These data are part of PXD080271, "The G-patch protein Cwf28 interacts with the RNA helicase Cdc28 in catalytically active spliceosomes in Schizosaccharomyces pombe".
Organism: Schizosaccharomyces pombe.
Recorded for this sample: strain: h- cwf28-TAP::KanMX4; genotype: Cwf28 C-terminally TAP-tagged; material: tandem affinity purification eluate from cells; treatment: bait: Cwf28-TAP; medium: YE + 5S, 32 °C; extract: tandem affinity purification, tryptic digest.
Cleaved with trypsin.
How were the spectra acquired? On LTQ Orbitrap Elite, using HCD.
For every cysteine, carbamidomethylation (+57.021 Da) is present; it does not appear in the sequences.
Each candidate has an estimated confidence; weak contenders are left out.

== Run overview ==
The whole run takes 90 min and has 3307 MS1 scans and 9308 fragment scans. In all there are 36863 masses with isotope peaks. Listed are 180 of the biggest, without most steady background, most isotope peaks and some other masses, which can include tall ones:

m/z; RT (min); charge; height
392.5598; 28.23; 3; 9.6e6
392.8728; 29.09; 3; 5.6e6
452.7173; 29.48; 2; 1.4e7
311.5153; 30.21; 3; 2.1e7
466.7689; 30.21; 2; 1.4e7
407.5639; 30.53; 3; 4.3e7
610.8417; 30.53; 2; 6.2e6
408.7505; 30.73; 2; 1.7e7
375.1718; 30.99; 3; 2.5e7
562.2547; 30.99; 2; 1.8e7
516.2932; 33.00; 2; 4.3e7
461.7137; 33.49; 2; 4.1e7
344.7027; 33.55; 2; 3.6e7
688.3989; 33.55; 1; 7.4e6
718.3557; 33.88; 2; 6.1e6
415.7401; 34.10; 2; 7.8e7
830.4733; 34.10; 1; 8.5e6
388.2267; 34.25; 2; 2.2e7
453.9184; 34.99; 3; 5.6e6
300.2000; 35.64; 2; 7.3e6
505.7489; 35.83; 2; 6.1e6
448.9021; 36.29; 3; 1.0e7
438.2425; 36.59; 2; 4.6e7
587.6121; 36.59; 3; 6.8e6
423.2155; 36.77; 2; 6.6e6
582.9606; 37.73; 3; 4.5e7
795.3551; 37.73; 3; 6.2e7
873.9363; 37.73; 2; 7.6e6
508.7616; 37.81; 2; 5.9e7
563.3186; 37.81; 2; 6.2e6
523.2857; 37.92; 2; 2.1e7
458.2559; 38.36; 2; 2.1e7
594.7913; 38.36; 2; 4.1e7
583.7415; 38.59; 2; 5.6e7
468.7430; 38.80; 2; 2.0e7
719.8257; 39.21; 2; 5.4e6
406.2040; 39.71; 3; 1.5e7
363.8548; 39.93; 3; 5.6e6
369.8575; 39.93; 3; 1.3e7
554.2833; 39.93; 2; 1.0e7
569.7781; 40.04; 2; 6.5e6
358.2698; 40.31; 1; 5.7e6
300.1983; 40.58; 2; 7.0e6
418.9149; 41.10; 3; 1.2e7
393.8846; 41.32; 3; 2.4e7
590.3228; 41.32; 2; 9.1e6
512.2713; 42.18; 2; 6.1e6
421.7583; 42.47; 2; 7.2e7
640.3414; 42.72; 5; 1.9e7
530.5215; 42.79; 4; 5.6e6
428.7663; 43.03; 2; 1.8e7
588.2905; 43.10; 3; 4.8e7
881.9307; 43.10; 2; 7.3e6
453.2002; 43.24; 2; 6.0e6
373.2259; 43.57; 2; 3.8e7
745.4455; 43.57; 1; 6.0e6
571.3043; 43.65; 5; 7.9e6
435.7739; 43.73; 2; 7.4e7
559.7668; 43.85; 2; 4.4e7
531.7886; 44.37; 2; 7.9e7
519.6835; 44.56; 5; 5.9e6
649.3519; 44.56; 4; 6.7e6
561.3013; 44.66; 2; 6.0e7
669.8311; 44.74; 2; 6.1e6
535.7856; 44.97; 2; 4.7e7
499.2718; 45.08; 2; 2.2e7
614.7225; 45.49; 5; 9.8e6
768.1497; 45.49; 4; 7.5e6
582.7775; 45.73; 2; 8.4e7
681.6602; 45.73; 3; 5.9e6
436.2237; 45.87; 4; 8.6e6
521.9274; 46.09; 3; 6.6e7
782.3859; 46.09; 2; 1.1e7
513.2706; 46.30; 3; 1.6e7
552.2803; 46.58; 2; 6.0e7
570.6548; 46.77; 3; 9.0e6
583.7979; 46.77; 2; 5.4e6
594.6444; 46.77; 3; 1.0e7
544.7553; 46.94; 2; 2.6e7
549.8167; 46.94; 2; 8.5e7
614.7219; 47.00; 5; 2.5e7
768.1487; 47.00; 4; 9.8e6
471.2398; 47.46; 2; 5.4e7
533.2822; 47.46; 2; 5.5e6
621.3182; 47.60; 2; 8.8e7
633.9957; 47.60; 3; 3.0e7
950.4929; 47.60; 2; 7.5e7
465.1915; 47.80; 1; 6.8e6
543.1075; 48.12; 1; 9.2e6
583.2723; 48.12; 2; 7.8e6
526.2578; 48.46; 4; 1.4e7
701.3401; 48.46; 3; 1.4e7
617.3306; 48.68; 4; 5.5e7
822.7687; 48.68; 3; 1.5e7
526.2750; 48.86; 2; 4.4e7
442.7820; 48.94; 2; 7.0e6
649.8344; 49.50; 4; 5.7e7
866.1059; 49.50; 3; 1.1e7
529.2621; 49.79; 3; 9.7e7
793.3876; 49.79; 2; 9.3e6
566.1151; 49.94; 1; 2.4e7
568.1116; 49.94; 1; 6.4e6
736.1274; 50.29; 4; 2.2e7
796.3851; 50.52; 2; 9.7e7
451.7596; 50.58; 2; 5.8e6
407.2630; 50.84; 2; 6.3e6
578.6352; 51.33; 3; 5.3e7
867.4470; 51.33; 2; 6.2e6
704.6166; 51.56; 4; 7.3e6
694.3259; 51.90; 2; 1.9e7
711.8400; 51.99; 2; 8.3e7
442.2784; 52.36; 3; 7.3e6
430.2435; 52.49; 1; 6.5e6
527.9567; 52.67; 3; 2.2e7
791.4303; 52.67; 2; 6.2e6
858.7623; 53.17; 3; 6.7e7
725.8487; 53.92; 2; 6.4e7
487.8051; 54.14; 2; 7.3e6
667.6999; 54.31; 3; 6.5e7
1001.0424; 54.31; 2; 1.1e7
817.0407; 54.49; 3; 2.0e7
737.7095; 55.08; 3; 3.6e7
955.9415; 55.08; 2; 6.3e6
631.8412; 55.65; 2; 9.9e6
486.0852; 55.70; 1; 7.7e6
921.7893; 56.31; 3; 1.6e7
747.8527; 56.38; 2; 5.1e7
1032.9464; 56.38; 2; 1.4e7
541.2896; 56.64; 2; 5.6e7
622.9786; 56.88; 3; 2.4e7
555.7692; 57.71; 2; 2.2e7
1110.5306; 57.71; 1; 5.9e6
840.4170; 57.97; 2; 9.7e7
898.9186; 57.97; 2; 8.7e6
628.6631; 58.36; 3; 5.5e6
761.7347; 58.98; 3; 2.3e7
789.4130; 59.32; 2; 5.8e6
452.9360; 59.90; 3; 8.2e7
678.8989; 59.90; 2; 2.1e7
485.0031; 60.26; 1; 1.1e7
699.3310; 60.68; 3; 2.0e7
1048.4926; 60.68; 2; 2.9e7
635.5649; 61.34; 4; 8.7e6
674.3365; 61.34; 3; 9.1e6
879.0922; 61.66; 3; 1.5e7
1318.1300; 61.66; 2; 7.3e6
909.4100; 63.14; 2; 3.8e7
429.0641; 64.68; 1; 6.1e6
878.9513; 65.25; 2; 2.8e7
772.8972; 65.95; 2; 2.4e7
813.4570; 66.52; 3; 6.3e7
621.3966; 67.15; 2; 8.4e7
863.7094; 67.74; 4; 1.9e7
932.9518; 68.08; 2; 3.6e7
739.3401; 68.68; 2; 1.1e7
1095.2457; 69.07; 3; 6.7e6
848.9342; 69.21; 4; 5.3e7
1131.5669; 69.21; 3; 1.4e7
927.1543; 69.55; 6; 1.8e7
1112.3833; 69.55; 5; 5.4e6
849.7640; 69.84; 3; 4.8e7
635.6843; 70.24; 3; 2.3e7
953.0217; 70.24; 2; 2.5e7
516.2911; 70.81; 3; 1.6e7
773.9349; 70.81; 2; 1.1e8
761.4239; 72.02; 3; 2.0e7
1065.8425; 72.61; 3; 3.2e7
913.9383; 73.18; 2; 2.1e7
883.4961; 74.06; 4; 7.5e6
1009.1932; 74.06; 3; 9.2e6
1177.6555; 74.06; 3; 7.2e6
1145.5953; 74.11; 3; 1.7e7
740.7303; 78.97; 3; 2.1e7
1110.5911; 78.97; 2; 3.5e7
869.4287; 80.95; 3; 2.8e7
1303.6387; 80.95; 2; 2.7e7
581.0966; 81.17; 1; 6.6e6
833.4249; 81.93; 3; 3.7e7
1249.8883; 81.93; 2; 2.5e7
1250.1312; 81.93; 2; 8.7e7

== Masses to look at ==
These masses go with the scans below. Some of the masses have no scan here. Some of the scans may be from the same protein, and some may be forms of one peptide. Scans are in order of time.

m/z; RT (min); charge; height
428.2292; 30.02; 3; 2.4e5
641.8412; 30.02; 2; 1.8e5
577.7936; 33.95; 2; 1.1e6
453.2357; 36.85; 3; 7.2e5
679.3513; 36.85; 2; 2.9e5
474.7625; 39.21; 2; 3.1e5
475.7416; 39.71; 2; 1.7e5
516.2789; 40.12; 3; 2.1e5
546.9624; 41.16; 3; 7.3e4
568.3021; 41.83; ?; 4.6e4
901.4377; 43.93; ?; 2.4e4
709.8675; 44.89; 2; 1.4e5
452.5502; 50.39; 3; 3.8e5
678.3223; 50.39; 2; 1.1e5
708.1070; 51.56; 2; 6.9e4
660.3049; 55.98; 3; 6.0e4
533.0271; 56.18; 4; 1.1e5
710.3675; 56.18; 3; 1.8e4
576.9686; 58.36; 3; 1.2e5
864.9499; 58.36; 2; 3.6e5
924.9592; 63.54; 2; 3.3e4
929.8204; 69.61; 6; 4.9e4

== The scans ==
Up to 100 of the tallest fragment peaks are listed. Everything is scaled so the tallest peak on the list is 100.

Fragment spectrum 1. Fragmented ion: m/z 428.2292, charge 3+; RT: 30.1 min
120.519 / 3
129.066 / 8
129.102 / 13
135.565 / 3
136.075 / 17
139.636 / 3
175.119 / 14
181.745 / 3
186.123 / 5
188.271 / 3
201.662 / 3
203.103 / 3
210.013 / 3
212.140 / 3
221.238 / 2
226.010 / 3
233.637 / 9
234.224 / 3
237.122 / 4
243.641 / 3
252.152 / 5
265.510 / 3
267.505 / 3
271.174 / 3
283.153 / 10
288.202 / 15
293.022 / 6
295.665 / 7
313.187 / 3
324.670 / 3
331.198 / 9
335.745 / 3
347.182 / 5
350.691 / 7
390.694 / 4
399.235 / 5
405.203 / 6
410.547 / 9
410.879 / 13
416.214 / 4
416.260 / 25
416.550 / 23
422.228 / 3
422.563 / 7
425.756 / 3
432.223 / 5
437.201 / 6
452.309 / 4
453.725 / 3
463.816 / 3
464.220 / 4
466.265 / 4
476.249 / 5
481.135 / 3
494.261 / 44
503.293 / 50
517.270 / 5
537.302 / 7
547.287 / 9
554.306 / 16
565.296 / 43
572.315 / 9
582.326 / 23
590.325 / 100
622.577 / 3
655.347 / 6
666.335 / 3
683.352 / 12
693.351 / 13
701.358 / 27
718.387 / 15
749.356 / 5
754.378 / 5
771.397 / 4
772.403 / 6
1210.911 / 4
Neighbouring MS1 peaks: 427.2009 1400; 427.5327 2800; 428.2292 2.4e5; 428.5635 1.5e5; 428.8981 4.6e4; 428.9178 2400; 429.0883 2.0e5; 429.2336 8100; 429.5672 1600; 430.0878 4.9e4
Marked peaks: 590.325 y_5 | 503.293 y_4 | 494.261 b_4 | 565.296 b_5 | 701.358 y_6-NH3 | 416.260 y_3 | 136.075 imm Y | 718.387 y_6 | 288.202 y_2 | 175.119 y_1 | 693.351 b_6 | 283.153 b_5^2 | 572.315 y_5-H2O | 547.287 b_5-H2O | 331.198 b_3 | 537.302 a_5 | 350.691 y_6-H2O^2 | 295.665 y_5^2 | 437.201 TTYA internal | 772.403 y_7-NH3 | 476.249 b_4-H2O | 399.235 y_3-NH3 | 347.182 b_6^2 | 252.152 y_4^2 | 416.214 SSQI internal | 771.397 y_7-H2O | 390.694 b_7^2 | 466.265 a_4 | 203.103 TT internal | 422.228 p-H2O^3 | 313.187 b_3-H2O | 243.641 y_4-NH3^2 | 212.140 b_2-H2O | 271.174 y_2-NH3
Interpretation: KTTYAQSSQIR
Conf.: 99%

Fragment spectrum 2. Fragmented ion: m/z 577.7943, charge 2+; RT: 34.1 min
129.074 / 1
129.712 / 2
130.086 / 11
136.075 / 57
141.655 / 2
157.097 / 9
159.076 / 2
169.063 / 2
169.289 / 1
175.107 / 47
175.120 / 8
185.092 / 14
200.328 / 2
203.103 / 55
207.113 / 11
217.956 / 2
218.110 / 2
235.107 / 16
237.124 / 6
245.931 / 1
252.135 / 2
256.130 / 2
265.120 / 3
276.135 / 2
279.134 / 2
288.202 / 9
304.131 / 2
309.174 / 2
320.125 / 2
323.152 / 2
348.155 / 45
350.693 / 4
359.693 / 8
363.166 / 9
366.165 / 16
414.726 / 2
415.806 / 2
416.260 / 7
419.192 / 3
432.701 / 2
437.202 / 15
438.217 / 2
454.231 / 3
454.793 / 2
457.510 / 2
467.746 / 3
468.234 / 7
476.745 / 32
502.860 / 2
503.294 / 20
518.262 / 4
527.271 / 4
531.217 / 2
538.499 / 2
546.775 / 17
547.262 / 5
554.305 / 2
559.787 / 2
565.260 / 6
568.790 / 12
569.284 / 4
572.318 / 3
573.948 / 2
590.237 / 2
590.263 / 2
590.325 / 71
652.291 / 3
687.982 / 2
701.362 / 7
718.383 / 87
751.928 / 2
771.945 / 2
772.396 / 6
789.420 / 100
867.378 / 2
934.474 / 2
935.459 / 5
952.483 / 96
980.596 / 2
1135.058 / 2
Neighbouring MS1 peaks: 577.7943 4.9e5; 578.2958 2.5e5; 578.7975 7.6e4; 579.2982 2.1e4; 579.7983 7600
Relative to scan 1, the neutral mass is about 128.09 Da lighter. Recurring here: scan 1's y_1, y_2, y_3, y_4, y_5 and y_6. Moved by the same mass: scan 1's b_3 to 203.103 (b_2 here), b_4 to 366.165 (b_3 here), b_5 to 437.202 (b_4 here), b_6 to 565.260 (b_5 here).
Marked peaks: 789.420 y_7 | 952.483 y_8 | 718.383 y_6 | 590.325 y_5 | 136.075 imm Y | 203.103 b_2 | 175.107 a_2 | 348.155 b_3-H2O | 476.745 y_8^2 | 503.294 y_4 | 235.107 YA internal | 366.165 b_3 | 437.202 b_4 | 185.092 b_2-H2O | 568.790 p-H2O^2 | 207.113 YA-CO internal | 363.166 YAQ internal | 288.202 y_2 | 175.120 y_1 | 359.693 y_6^2 | 468.234 y_8-NH3^2 | 416.260 y_3 | 701.362 y_6-NH3 | 237.124 TY-CO internal | 565.260 b_5 | 772.396 y_7-NH3 | 935.459 y_8-NH3 | 527.271 y_9^2 | 350.693 y_6-H2O^2 | 569.284 p-NH3^2 | 518.262 y_9-H2O^2 | 265.120 TY internal | 419.192 b_4-H2O | 572.318 y_5-H2O | 652.291 b_6 | 867.378 b_8 | 934.474 y_8-H2O
Interpretation: TTYAQSSQIR
Conf.: 99%

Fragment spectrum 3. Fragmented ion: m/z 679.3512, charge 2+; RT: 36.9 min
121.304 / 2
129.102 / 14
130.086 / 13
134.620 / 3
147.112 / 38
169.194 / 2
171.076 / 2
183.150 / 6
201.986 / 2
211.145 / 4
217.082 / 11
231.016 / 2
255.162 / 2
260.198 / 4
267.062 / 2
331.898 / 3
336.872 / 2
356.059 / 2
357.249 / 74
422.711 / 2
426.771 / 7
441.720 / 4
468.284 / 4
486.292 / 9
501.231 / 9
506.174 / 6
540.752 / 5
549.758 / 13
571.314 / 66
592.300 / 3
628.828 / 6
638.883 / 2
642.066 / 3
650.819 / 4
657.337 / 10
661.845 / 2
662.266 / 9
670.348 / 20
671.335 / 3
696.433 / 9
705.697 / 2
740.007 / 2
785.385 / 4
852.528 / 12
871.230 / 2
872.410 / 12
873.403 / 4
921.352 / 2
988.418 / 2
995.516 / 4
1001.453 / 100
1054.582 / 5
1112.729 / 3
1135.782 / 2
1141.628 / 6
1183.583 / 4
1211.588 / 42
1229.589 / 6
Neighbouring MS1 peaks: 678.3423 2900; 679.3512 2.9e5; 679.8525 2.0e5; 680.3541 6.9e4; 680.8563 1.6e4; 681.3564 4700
Marked peaks: 1001.453 b_9 | 357.249 y_3 | 571.314 y_10^2 | 1211.588 b_11 | 147.112 y_1 | 670.348 p-H2O^2 | 129.102 y_1-H2O | 549.758 b_10^2 | 130.086 y_1-NH3 | 852.528 y_7 | 872.410 b_8 | 217.082 b_2 | 501.231 b_9^2 | 696.433 y_6 | 662.266 b_6 | 486.292 y_4 | 426.771 y_7^2 | 628.828 y_11^2 | 506.174 b_5 | 183.150 PI-CO internal | 1141.628 y_10 | 1054.582 y_9 | 540.752 b_10-H2O^2 | 211.145 PI internal | 468.284 y_4-H2O | 260.198 y_2
Interpretation: TDSSDRPIEPLK
Conf.: 99%

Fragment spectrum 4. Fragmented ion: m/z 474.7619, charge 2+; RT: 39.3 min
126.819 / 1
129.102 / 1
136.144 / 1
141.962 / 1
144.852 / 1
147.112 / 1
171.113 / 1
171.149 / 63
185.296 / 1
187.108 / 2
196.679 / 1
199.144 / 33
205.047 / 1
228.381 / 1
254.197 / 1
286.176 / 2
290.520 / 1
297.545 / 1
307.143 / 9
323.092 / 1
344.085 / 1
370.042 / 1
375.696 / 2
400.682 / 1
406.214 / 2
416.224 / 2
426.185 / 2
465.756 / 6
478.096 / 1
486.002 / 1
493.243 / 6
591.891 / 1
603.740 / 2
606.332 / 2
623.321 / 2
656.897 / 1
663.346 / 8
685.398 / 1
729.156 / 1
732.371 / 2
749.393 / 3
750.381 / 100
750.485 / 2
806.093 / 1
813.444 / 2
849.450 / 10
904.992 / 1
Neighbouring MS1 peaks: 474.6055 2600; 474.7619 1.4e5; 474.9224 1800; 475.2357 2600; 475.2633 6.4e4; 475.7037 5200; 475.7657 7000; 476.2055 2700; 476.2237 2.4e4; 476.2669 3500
Marked peaks: 750.381 y_7 | 171.149 a_2 | 199.144 b_2 | 849.450 y_8 | 307.143 y_2 | 663.346 y_6 | 465.756 p-H2O^2 | 493.243 y_4 | 187.108 VS internal | 606.332 y_5 | 732.371 y_7-H2O | 416.224 y_8-H2O^2 | 286.176 b_3 | 406.214 y_3 | 375.696 y_7^2 | 147.112 y_1 | 129.102 y_1-H2O | 171.113 GL internal
Interpretation: VVSGLSVCK
Conf.: 99%

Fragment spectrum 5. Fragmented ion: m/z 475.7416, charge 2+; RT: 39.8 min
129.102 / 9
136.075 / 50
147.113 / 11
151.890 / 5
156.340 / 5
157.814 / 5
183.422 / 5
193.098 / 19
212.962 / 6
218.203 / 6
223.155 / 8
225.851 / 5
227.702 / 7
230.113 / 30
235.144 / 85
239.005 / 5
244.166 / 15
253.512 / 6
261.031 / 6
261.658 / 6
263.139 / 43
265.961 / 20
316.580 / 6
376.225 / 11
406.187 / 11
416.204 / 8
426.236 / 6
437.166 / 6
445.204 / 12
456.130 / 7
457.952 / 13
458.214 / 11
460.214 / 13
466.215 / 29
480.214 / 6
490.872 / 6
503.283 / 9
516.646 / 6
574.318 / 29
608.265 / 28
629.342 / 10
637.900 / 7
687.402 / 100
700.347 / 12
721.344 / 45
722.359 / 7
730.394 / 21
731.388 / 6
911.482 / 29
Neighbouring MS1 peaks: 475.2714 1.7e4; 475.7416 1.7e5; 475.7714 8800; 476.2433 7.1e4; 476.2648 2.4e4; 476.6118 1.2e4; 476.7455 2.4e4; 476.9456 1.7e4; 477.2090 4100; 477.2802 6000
Marked peaks: none made
Interpretation: none found

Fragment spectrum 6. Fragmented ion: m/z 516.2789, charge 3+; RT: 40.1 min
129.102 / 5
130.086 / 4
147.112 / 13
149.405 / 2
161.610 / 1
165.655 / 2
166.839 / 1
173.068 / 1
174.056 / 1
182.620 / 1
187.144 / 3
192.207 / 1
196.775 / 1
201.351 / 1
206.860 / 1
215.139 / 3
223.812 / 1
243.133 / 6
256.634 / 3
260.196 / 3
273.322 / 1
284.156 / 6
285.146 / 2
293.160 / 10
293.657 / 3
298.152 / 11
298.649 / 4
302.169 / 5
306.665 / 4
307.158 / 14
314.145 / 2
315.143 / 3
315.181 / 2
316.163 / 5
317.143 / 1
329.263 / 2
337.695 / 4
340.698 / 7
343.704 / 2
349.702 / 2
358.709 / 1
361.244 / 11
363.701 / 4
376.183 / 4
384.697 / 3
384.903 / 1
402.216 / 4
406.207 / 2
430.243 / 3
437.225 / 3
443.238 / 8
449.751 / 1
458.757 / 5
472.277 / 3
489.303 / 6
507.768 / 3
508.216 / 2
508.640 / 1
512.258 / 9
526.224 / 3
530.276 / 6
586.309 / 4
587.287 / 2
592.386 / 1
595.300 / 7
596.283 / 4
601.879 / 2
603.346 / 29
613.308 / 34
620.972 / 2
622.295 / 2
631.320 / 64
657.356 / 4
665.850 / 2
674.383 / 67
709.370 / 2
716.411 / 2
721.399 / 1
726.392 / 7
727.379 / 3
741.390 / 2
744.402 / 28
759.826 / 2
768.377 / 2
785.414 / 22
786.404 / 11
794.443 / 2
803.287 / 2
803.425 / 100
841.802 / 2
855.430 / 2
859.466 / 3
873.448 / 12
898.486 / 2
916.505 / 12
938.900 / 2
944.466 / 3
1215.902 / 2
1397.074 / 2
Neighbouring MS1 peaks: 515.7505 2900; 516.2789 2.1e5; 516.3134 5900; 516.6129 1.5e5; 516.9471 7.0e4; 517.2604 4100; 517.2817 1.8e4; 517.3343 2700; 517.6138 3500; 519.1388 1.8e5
Marked peaks: 803.425 y_7 | 674.383 y_6 | 631.320 b_5 | 613.308 b_5-H2O | 603.346 y_5 | 744.402 b_6 | 785.414 y_7-H2O | 307.158 b_5-H2O^2 | 147.112 y_1 | 916.505 y_8 | 873.448 b_7 | 786.404 y_7-NH3 | 298.152 b_2-NH3 | 361.244 y_3 | 512.258 b_4-H2O | 443.238 b_3 | 726.392 b_6-H2O | 489.303 y_4 | 243.133 IE internal | 530.276 b_4 | 302.169 STI internal | 458.757 y_8^2 | 129.102 y_1-H2O | 316.163 b_5^2 | 657.356 y_6-NH3 | 363.701 b_6-H2O^2 | 130.086 y_1-NH3 | 402.216 y_7^2 | 337.695 y_6^2 | 472.277 y_4-NH3 | 260.196 y_2 | 315.143 WQ internal | 215.139 TI internal | 256.634 b_4-H2O^2 | 437.225 b_7^2 | 727.379 b_6-NH3 | 187.144 TI-CO internal | 315.181 b_2 | 716.411 a_6 | 314.145 ANQ internal | 855.430 b_7-H2O | 449.751 y_8-H2O^2 | 317.143 QST internal
Interpretation: KWQSTIEANQTIK
Conf.: 99%

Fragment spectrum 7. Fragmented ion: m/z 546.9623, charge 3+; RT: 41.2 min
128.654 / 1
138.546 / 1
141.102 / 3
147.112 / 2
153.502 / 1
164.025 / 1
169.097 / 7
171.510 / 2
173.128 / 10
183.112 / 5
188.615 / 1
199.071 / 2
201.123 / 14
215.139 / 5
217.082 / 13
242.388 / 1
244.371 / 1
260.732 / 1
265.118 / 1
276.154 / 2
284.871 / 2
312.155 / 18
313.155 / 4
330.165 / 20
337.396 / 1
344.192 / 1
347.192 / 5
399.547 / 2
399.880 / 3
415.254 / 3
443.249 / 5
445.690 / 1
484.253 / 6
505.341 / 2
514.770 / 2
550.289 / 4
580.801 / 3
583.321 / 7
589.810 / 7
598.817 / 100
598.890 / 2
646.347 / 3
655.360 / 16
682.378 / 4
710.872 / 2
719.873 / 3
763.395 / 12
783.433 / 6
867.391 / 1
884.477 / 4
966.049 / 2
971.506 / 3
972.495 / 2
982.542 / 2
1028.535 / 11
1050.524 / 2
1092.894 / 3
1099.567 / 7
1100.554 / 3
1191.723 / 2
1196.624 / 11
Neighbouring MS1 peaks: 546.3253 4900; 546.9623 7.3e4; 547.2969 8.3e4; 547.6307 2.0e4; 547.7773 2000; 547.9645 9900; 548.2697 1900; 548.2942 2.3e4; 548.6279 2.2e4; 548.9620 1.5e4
Marked peaks: 598.817 y_12^2 | 330.165 b_3 | 312.155 b_3-H2O | 655.360 y_13^2 | 201.123 b_2 | 217.082 SE internal | 763.395 y_15^2 | 1196.624 y_12 | 1028.535 y_10 | 173.128 a_2 | 583.321 y_5 | 589.810 y_12-H2O^2 | 1099.567 y_11 | 169.097 PA internal | 783.433 y_7 | 484.253 y_4 | 347.192 y_3 | 443.249 b_4 | 183.112 b_2-H2O | 682.378 y_6 | 884.477 y_8 | 550.289 y_11^2 | 719.873 y_14^2 | 415.254 a_4 | 141.102 PA-CO internal | 971.506 y_9 | 646.347 y_13-H2O^2 | 147.112 y_1 | 199.071 SE-H2O internal | 710.872 y_14-H2O^2 | 276.154 y_2 | 514.770 y_10^2
Interpretation: ISELPAGSTTVVHAEK
Conf.: 99%

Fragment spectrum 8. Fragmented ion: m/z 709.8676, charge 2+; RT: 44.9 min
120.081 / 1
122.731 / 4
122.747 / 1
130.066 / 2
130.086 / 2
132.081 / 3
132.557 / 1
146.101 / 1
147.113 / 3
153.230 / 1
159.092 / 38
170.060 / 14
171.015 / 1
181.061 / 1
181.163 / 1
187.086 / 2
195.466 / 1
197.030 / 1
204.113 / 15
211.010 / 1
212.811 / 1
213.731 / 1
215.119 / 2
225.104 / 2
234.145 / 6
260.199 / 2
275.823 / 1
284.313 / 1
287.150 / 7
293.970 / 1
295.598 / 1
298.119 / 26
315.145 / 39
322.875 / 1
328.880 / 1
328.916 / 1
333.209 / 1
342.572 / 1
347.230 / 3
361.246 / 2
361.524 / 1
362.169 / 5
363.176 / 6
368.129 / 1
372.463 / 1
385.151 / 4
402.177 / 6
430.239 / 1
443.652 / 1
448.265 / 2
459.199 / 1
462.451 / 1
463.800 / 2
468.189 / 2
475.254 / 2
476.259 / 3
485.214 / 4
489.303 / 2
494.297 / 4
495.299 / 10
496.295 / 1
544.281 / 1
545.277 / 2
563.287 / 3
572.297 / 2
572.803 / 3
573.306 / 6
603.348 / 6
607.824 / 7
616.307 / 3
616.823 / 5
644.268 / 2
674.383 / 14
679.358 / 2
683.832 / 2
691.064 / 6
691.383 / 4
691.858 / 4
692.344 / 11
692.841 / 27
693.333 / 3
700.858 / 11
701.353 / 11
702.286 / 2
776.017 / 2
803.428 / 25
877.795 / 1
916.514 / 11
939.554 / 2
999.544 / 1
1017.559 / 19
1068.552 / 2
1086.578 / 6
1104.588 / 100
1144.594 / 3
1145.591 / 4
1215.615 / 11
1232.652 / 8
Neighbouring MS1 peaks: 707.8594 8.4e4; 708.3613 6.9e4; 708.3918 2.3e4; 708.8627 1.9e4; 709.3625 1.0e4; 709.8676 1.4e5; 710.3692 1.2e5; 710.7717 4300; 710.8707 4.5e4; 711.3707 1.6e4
Relative to scan 6, the neutral mass is about 128.09 Da lighter. Shared peaks include scan 6's y_1, y_2, y_3, y_4, y_5, y_6, y_7 and y_8. Shifted by that mass: scan 6's b_3 to 315.145 (b_2 here), b_4 to 402.177 (b_3 here), b_6 to 616.307 (b_5 here).
Marked peaks: 1104.588 y_10 | 315.145 b_2 | 159.092 imm W | 298.119 b_2-NH3 | 803.428 y_7 | 1017.559 y_9 | 674.383 y_6 | 1215.615 y_11-NH3 | 701.353 p-NH3^2 | 700.858 p-H2O^2 | 916.514 y_8 | 1232.652 y_11 | 287.150 a_2 | 607.824 y_11-H2O^2 | 402.177 b_3 | 1086.578 y_10-H2O | 603.348 y_5 | 616.823 y_11^2 | 485.214 b_4-H2O | 385.151 b_3-NH3 | 616.307 b_5 | 147.113 y_1 | 361.246 y_3 | 489.303 y_4 | 260.199 y_2 | 130.086 y_1-NH3 | 544.281 y_10-NH3^2 | 999.544 y_9-H2O
Interpretation: WQSTIEANQTIK
Conf.: 99%

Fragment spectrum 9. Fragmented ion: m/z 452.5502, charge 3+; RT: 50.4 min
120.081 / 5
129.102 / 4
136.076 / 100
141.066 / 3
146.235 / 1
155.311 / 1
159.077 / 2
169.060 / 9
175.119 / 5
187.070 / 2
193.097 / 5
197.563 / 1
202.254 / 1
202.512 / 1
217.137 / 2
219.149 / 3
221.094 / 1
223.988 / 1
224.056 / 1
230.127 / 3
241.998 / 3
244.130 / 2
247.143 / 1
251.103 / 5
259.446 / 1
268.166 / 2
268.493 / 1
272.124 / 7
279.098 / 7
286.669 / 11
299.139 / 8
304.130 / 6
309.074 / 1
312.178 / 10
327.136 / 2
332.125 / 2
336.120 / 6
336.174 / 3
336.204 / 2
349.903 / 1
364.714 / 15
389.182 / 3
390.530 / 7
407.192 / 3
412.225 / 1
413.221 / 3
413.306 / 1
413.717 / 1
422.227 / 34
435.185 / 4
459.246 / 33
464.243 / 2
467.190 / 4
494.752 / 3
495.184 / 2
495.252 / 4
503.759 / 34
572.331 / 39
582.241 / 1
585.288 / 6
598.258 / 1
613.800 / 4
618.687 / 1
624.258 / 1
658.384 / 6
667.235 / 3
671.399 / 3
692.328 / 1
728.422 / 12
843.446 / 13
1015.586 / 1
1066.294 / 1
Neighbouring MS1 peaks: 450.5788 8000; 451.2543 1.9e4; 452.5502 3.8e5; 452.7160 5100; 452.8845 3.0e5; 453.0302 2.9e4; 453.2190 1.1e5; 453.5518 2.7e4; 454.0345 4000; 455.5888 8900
Marked peaks: 136.076 imm Y | 572.331 y_4 | 422.227 y_7^2 | 503.759 y_8^2 | 459.246 y_3 | 364.714 y_6^2 | 843.446 y_7 | 728.422 y_6 | 286.669 y_4^2 | 312.178 y_2 | 169.060 b_2-H2O | 299.139 YY-CO internal | 272.124 DGV internal | 390.530 y_9^3 | 279.098 YD internal | 585.288 y_9^2 | 336.120 YDG internal | 175.119 y_1 | 251.103 YD-CO internal | 193.097 GY-CO internal | 120.081 imm F | 435.185 YDGV internal | 613.800 y_10^2 | 495.252 y_8-H2O^2+i | 494.752 y_8-H2O^2 | 413.221 y_7-H2O^2 | 671.399 y_5 | 230.127 y_3^2 | 336.174 y_8^3 | 667.235 b_6-H2O | 332.125 b_3-H2O | 327.136 YY internal | 495.184 b_4-H2O | 336.204 y_5^2 | 187.070 b_2 | 159.077 a_2 | 413.717 y_7-NH3^2 | 221.094 GY internal
Interpretation: EGYYDGVIFHR
Conf.: 99%

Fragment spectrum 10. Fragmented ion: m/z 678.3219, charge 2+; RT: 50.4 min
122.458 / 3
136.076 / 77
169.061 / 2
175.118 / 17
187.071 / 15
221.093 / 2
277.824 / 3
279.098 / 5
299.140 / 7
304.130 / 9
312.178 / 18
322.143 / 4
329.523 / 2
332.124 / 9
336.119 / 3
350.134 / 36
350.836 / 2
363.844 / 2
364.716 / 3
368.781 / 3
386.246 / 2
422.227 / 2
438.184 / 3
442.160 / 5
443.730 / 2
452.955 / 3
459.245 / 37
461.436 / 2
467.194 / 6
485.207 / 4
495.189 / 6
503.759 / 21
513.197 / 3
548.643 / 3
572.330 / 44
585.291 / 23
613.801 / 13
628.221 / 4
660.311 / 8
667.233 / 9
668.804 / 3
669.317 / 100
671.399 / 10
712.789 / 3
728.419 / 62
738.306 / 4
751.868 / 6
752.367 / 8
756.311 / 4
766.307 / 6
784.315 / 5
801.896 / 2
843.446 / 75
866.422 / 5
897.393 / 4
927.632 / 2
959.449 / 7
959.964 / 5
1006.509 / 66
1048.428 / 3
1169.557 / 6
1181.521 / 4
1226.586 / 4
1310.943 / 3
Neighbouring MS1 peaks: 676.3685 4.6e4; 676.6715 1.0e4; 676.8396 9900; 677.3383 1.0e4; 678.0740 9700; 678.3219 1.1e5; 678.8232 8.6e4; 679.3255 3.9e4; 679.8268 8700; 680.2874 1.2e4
The same neutral mass as scan 9, at another charge and at about the same time. The peaks in common include that scan's y_5, y_6, y_6^2, y_7, y_7^2, y_8^2, y_9^2 and y_10^2.
Marked peaks: 669.317 p-H2O^2 | 136.076 imm Y | 843.446 y_7 | 1006.509 y_8 | 728.419 y_6 | 572.330 y_4 | 459.245 y_3 | 350.134 b_3 | 585.291 y_9^2 | 503.759 y_8^2 | 312.178 y_2 | 175.118 y_1 | 187.071 b_2 | 613.801 y_10^2 | 671.399 y_5 | 667.233 b_6-H2O | 332.124 b_3-H2O | 766.307 b_7-H2O | 495.189 b_4-H2O | 279.098 YD internal | 784.315 b_7 | 442.160 YYD internal | 1226.586 y_10 | 628.221 b_5 | 897.393 b_8 | 1181.521 b_10 | 322.143 a_3 | 336.119 YDG internal | 364.716 y_6^2 | 513.197 b_4 | 221.093 GY internal | 422.227 y_7^2 | 169.061 b_2-H2O
Interpretation: EGYYDGVIFHR
Conf.: 99%

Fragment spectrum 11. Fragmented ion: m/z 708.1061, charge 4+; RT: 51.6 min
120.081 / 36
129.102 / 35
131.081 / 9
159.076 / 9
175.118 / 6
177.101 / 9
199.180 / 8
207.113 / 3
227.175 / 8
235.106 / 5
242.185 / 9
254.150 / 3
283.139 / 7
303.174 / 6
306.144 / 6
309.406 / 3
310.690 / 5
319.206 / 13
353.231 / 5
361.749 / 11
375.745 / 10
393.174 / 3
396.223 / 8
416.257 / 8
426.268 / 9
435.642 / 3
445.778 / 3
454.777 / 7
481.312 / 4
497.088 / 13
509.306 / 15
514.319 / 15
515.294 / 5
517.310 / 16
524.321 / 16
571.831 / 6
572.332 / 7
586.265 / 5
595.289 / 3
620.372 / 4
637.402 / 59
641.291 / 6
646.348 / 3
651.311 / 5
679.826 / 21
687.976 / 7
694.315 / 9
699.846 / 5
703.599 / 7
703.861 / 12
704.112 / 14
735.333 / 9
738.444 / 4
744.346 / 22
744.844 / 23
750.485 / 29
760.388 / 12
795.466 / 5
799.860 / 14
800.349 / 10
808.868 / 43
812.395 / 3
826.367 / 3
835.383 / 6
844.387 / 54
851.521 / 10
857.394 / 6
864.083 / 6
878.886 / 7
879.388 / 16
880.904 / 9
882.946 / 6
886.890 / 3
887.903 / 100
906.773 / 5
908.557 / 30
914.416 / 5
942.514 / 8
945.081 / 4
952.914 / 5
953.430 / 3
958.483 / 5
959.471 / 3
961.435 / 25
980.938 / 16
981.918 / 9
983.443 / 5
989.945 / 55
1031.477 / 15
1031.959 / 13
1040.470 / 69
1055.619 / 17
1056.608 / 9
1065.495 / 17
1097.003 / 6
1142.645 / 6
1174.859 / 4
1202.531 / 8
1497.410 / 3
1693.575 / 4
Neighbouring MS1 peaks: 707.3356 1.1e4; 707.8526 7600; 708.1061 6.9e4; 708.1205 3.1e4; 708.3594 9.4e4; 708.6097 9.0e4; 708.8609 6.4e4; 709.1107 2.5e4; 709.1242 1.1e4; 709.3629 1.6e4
Marked peaks: none made
Interpretation: no confident match

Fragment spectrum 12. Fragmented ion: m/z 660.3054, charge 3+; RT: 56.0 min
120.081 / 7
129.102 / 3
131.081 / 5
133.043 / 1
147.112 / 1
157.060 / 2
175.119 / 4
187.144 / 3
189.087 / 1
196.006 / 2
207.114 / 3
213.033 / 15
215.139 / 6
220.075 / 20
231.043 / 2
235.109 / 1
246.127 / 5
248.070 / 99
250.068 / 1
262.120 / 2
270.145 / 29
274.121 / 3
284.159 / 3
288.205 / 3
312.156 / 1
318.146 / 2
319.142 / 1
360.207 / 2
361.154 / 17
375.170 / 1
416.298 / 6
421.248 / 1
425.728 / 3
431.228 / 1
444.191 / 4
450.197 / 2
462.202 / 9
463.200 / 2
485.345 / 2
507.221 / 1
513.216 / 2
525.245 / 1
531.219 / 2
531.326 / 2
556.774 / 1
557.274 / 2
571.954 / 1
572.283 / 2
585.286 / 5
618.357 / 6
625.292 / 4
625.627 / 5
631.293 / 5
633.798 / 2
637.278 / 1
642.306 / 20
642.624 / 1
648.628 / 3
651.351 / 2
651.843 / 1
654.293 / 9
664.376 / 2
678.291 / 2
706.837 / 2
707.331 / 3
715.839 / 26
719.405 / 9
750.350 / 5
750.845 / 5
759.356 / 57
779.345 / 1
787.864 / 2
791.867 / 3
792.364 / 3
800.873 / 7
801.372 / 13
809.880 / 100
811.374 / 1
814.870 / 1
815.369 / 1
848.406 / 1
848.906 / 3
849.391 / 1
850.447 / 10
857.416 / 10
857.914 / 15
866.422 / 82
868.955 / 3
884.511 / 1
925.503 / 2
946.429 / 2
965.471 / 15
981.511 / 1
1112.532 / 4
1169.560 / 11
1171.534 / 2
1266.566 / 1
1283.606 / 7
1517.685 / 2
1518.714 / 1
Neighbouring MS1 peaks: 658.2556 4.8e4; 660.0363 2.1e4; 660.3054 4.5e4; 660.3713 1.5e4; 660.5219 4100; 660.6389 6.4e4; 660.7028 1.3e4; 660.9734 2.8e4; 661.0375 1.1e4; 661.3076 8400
Marked peaks: 809.880 y_14^2 | 248.070 b_2 | 866.422 y_15^2 | 759.356 y_13^2 | 715.839 y_12^2 | 220.075 a_2 | 642.306 y_11^2 | 361.154 b_3 | 857.914 y_15-NH3^2 | 965.471 y_8 | 801.372 y_14-NH3^2 | 1169.560 y_10 | 857.416 y_15-H2O^2 | 850.447 y_7 | 719.405 y_6 | 462.202 b_4 | 800.873 y_14-H2O^2 | 120.081 imm F | 1283.606 y_11 | 618.357 y_5 | 416.298 y_3 | 215.139 LT internal | 631.293 y_16^3 | 750.845 y_13-NH3^2 | 750.350 y_13-H2O^2 | 246.127 CL-CO internal | 585.286 y_10^2 | 175.119 y_1 | 444.191 b_4-H2O | 1112.532 y_9 | 707.331 y_12-NH3^2 | 207.114 SF-CO internal | 274.121 CL internal | 187.144 LT-CO internal | 425.728 y_7^2 | 288.205 y_2 | 450.197 TSFN internal | 531.219 b_5-H2O | 531.326 y_4 | 633.798 y_11-NH3^2 | 678.291 b_6-H2O | 946.429 y_16^2 | 360.207 y_6^2 | 262.120 FN internal | 557.274 y_9^2+i | 706.837 y_12-H2O^2 | 189.087 TS internal | 556.774 y_9^2 | 375.170 CLT internal | 235.109 SF internal | 319.142 FNG internal | 133.043 imm C(cam)
Interpretation: SCLTSFNGFDMTSDKLR
Conf.: 99%

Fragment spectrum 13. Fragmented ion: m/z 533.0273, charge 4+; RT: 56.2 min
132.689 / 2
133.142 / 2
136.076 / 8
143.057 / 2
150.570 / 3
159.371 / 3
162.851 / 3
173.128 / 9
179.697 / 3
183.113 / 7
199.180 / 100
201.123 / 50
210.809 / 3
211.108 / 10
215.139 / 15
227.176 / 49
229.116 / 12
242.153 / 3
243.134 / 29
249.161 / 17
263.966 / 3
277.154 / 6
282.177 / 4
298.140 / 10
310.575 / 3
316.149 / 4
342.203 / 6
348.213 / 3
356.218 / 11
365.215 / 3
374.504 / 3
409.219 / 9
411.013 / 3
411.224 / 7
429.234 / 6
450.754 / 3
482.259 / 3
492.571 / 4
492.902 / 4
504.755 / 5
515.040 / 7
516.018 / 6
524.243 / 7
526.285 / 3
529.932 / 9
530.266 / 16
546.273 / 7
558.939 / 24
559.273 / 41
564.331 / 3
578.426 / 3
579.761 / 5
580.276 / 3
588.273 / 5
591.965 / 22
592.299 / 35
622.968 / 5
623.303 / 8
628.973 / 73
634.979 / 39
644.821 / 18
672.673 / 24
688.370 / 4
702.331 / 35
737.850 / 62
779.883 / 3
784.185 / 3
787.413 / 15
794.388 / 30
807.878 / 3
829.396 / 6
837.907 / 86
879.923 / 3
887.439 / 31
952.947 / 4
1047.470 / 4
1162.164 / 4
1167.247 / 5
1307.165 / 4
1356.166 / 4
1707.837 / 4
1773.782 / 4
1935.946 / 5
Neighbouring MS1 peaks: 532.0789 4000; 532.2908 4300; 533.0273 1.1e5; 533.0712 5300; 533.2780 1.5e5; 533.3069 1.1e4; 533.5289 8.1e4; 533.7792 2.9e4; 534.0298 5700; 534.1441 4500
Marked peaks: 199.180 a_2 | 837.907 y_14^2 | 737.850 y_12^2 | 201.123 SL internal | 227.176 b_2 | 559.273 y_14^3+i | 634.979 y_16^3 | 592.299 y_15^3+i | 702.331 y_11^2 | 887.439 y_15^2 | 794.388 y_13^2 | 243.134 LE internal | 558.939 y_14^3 | 672.673 y_17^3 | 591.965 y_15^3 | 644.821 y_10^2 | 530.266 y_13^3+i | 215.139 LE-CO internal | 229.116 EV internal | 356.218 b_3 | 298.140 EVS-H2O internal | 211.108 EV-H2O internal | 173.128 SL-CO internal | 409.219 y_3 | 529.932 y_13^3 | 183.113 SL-H2O internal | 524.243 y_8^2 | 546.273 y_4 | 829.396 y_14-NH3^2 | 342.203 LEV internal | 429.234 LEVS internal | 579.761 y_9-NH3^2 | 504.755 y_17^4 | 588.273 y_9^2 | 316.149 EVS internal | 1047.470 y_8
Interpretation: ILEVSLADLQKDEEHSFR
Conf.: 99%

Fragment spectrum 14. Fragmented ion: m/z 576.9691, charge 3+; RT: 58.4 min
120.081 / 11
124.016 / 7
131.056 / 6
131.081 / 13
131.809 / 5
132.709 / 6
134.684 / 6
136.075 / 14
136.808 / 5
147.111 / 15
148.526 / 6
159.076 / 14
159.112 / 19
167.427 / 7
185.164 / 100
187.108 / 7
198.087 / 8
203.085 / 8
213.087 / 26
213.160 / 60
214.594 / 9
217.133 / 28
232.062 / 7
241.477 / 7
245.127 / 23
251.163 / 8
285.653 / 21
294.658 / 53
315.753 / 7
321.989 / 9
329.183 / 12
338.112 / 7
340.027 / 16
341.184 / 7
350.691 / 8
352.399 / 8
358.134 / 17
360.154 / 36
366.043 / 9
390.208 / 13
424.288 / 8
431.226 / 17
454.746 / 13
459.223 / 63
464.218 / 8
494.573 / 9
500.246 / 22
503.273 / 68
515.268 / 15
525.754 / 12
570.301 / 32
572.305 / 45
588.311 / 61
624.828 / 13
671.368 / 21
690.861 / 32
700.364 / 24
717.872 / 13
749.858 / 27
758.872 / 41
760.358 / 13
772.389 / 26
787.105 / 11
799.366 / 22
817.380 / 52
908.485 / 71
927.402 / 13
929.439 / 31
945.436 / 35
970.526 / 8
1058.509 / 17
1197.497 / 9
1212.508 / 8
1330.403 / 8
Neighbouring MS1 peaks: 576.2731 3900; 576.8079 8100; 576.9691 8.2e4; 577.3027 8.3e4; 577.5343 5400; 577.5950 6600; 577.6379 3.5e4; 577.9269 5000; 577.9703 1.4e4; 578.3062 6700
Marked peaks: 185.164 a_2 | 459.223 PDFV internal | 588.311 y_6 | 213.160 b_2 | 294.658 y_6^2 | 817.380 y_9 | 572.305 b_5 | 758.872 y_15^2 | 360.154 PDF internal | 945.436 y_10 | 570.301 y_6-H2O | 749.858 y_15-H2O^2 | 213.087 PD internal | 700.364 PDFVIQ internal | 799.366 y_9-H2O | 671.368 b_6 | 285.653 y_6-H2O^2 | 1058.509 y_11 | 358.134 QGGD internal | 159.076 TG internal | 760.358 y_8 | 131.081 TG-CO internal | 390.208 y_4 | 120.081 imm F | 464.218 y_10-H2O^2
Interpretation: VIPDFVIQGGDPTGTGR
Conf.: 99%

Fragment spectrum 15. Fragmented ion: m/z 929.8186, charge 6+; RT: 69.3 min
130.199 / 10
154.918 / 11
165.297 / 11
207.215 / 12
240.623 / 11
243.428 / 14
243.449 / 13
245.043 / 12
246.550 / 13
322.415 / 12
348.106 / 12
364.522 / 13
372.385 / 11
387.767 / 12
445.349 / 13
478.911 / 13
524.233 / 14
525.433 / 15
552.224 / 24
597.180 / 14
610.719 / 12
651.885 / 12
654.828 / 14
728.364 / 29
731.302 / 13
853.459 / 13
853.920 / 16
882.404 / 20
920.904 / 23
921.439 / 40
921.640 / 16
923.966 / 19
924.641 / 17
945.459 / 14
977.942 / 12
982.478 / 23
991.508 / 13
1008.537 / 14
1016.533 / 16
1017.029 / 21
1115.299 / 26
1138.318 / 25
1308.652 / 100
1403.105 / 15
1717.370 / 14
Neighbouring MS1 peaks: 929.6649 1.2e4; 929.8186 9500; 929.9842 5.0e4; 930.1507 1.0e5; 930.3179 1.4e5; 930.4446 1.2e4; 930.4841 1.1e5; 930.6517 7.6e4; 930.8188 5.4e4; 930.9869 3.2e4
Marked peaks: none made
Interpretation: not identified

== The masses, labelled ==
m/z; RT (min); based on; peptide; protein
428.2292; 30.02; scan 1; KTTYAQSSQIR; rps101 (or a close relative)
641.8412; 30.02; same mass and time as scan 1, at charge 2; KTTYAQSSQIR; rps101 (or a close relative)
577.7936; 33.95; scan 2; TTYAQSSQIR; rps101 (or a close relative)
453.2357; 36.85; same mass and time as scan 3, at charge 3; TDSSDRPIEPLK; ppi1
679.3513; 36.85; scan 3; TDSSDRPIEPLK; ppi1
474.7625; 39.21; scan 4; VVSGLSVCK; ppi1
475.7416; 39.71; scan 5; not assigned; -
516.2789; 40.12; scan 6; KWQSTIEANQTIK; rps101
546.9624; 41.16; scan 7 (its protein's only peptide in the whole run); ISELPAGSTTVVHAEK; egd2 (rests on one peptide)
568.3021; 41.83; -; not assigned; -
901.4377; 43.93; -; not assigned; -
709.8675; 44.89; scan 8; WQSTIEANQTIK; rps101
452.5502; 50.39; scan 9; EGYYDGVIFHR; ppi1
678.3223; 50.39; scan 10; EGYYDGVIFHR; ppi1
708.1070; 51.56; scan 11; not assigned; -
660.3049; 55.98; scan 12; SCLTSFNGFDMTSDKLR; rps101
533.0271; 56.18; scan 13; ILEVSLADLQKDEEHSFR; rps101
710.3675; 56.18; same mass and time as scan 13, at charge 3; ILEVSLADLQKDEEHSFR; rps101
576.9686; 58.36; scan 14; VIPDFVIQGGDPTGTGR; ppi1
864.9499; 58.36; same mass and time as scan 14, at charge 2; VIPDFVIQGGDPTGTGR; ppi1
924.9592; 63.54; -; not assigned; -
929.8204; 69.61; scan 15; not assigned; -

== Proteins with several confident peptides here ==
- Scans 1, 2, 6, 8, 12 and 13: 6 peptides of Small ribosomal subunit protein eS1A (rps101, Q09781). These scans cover residues 65-82, 95-111, 116-128 and 152-162 of its 252 residues. 2 of the peptides could also come from a close relative.
- Scans 3, 4, 9, 10 and 14: 4 peptides of Peptidyl-prolyl cis-trans isomerase ppi1 (ppi1, P87051). These scans cover residues 35-62, 122-130 and 137-148 of its 155 residues.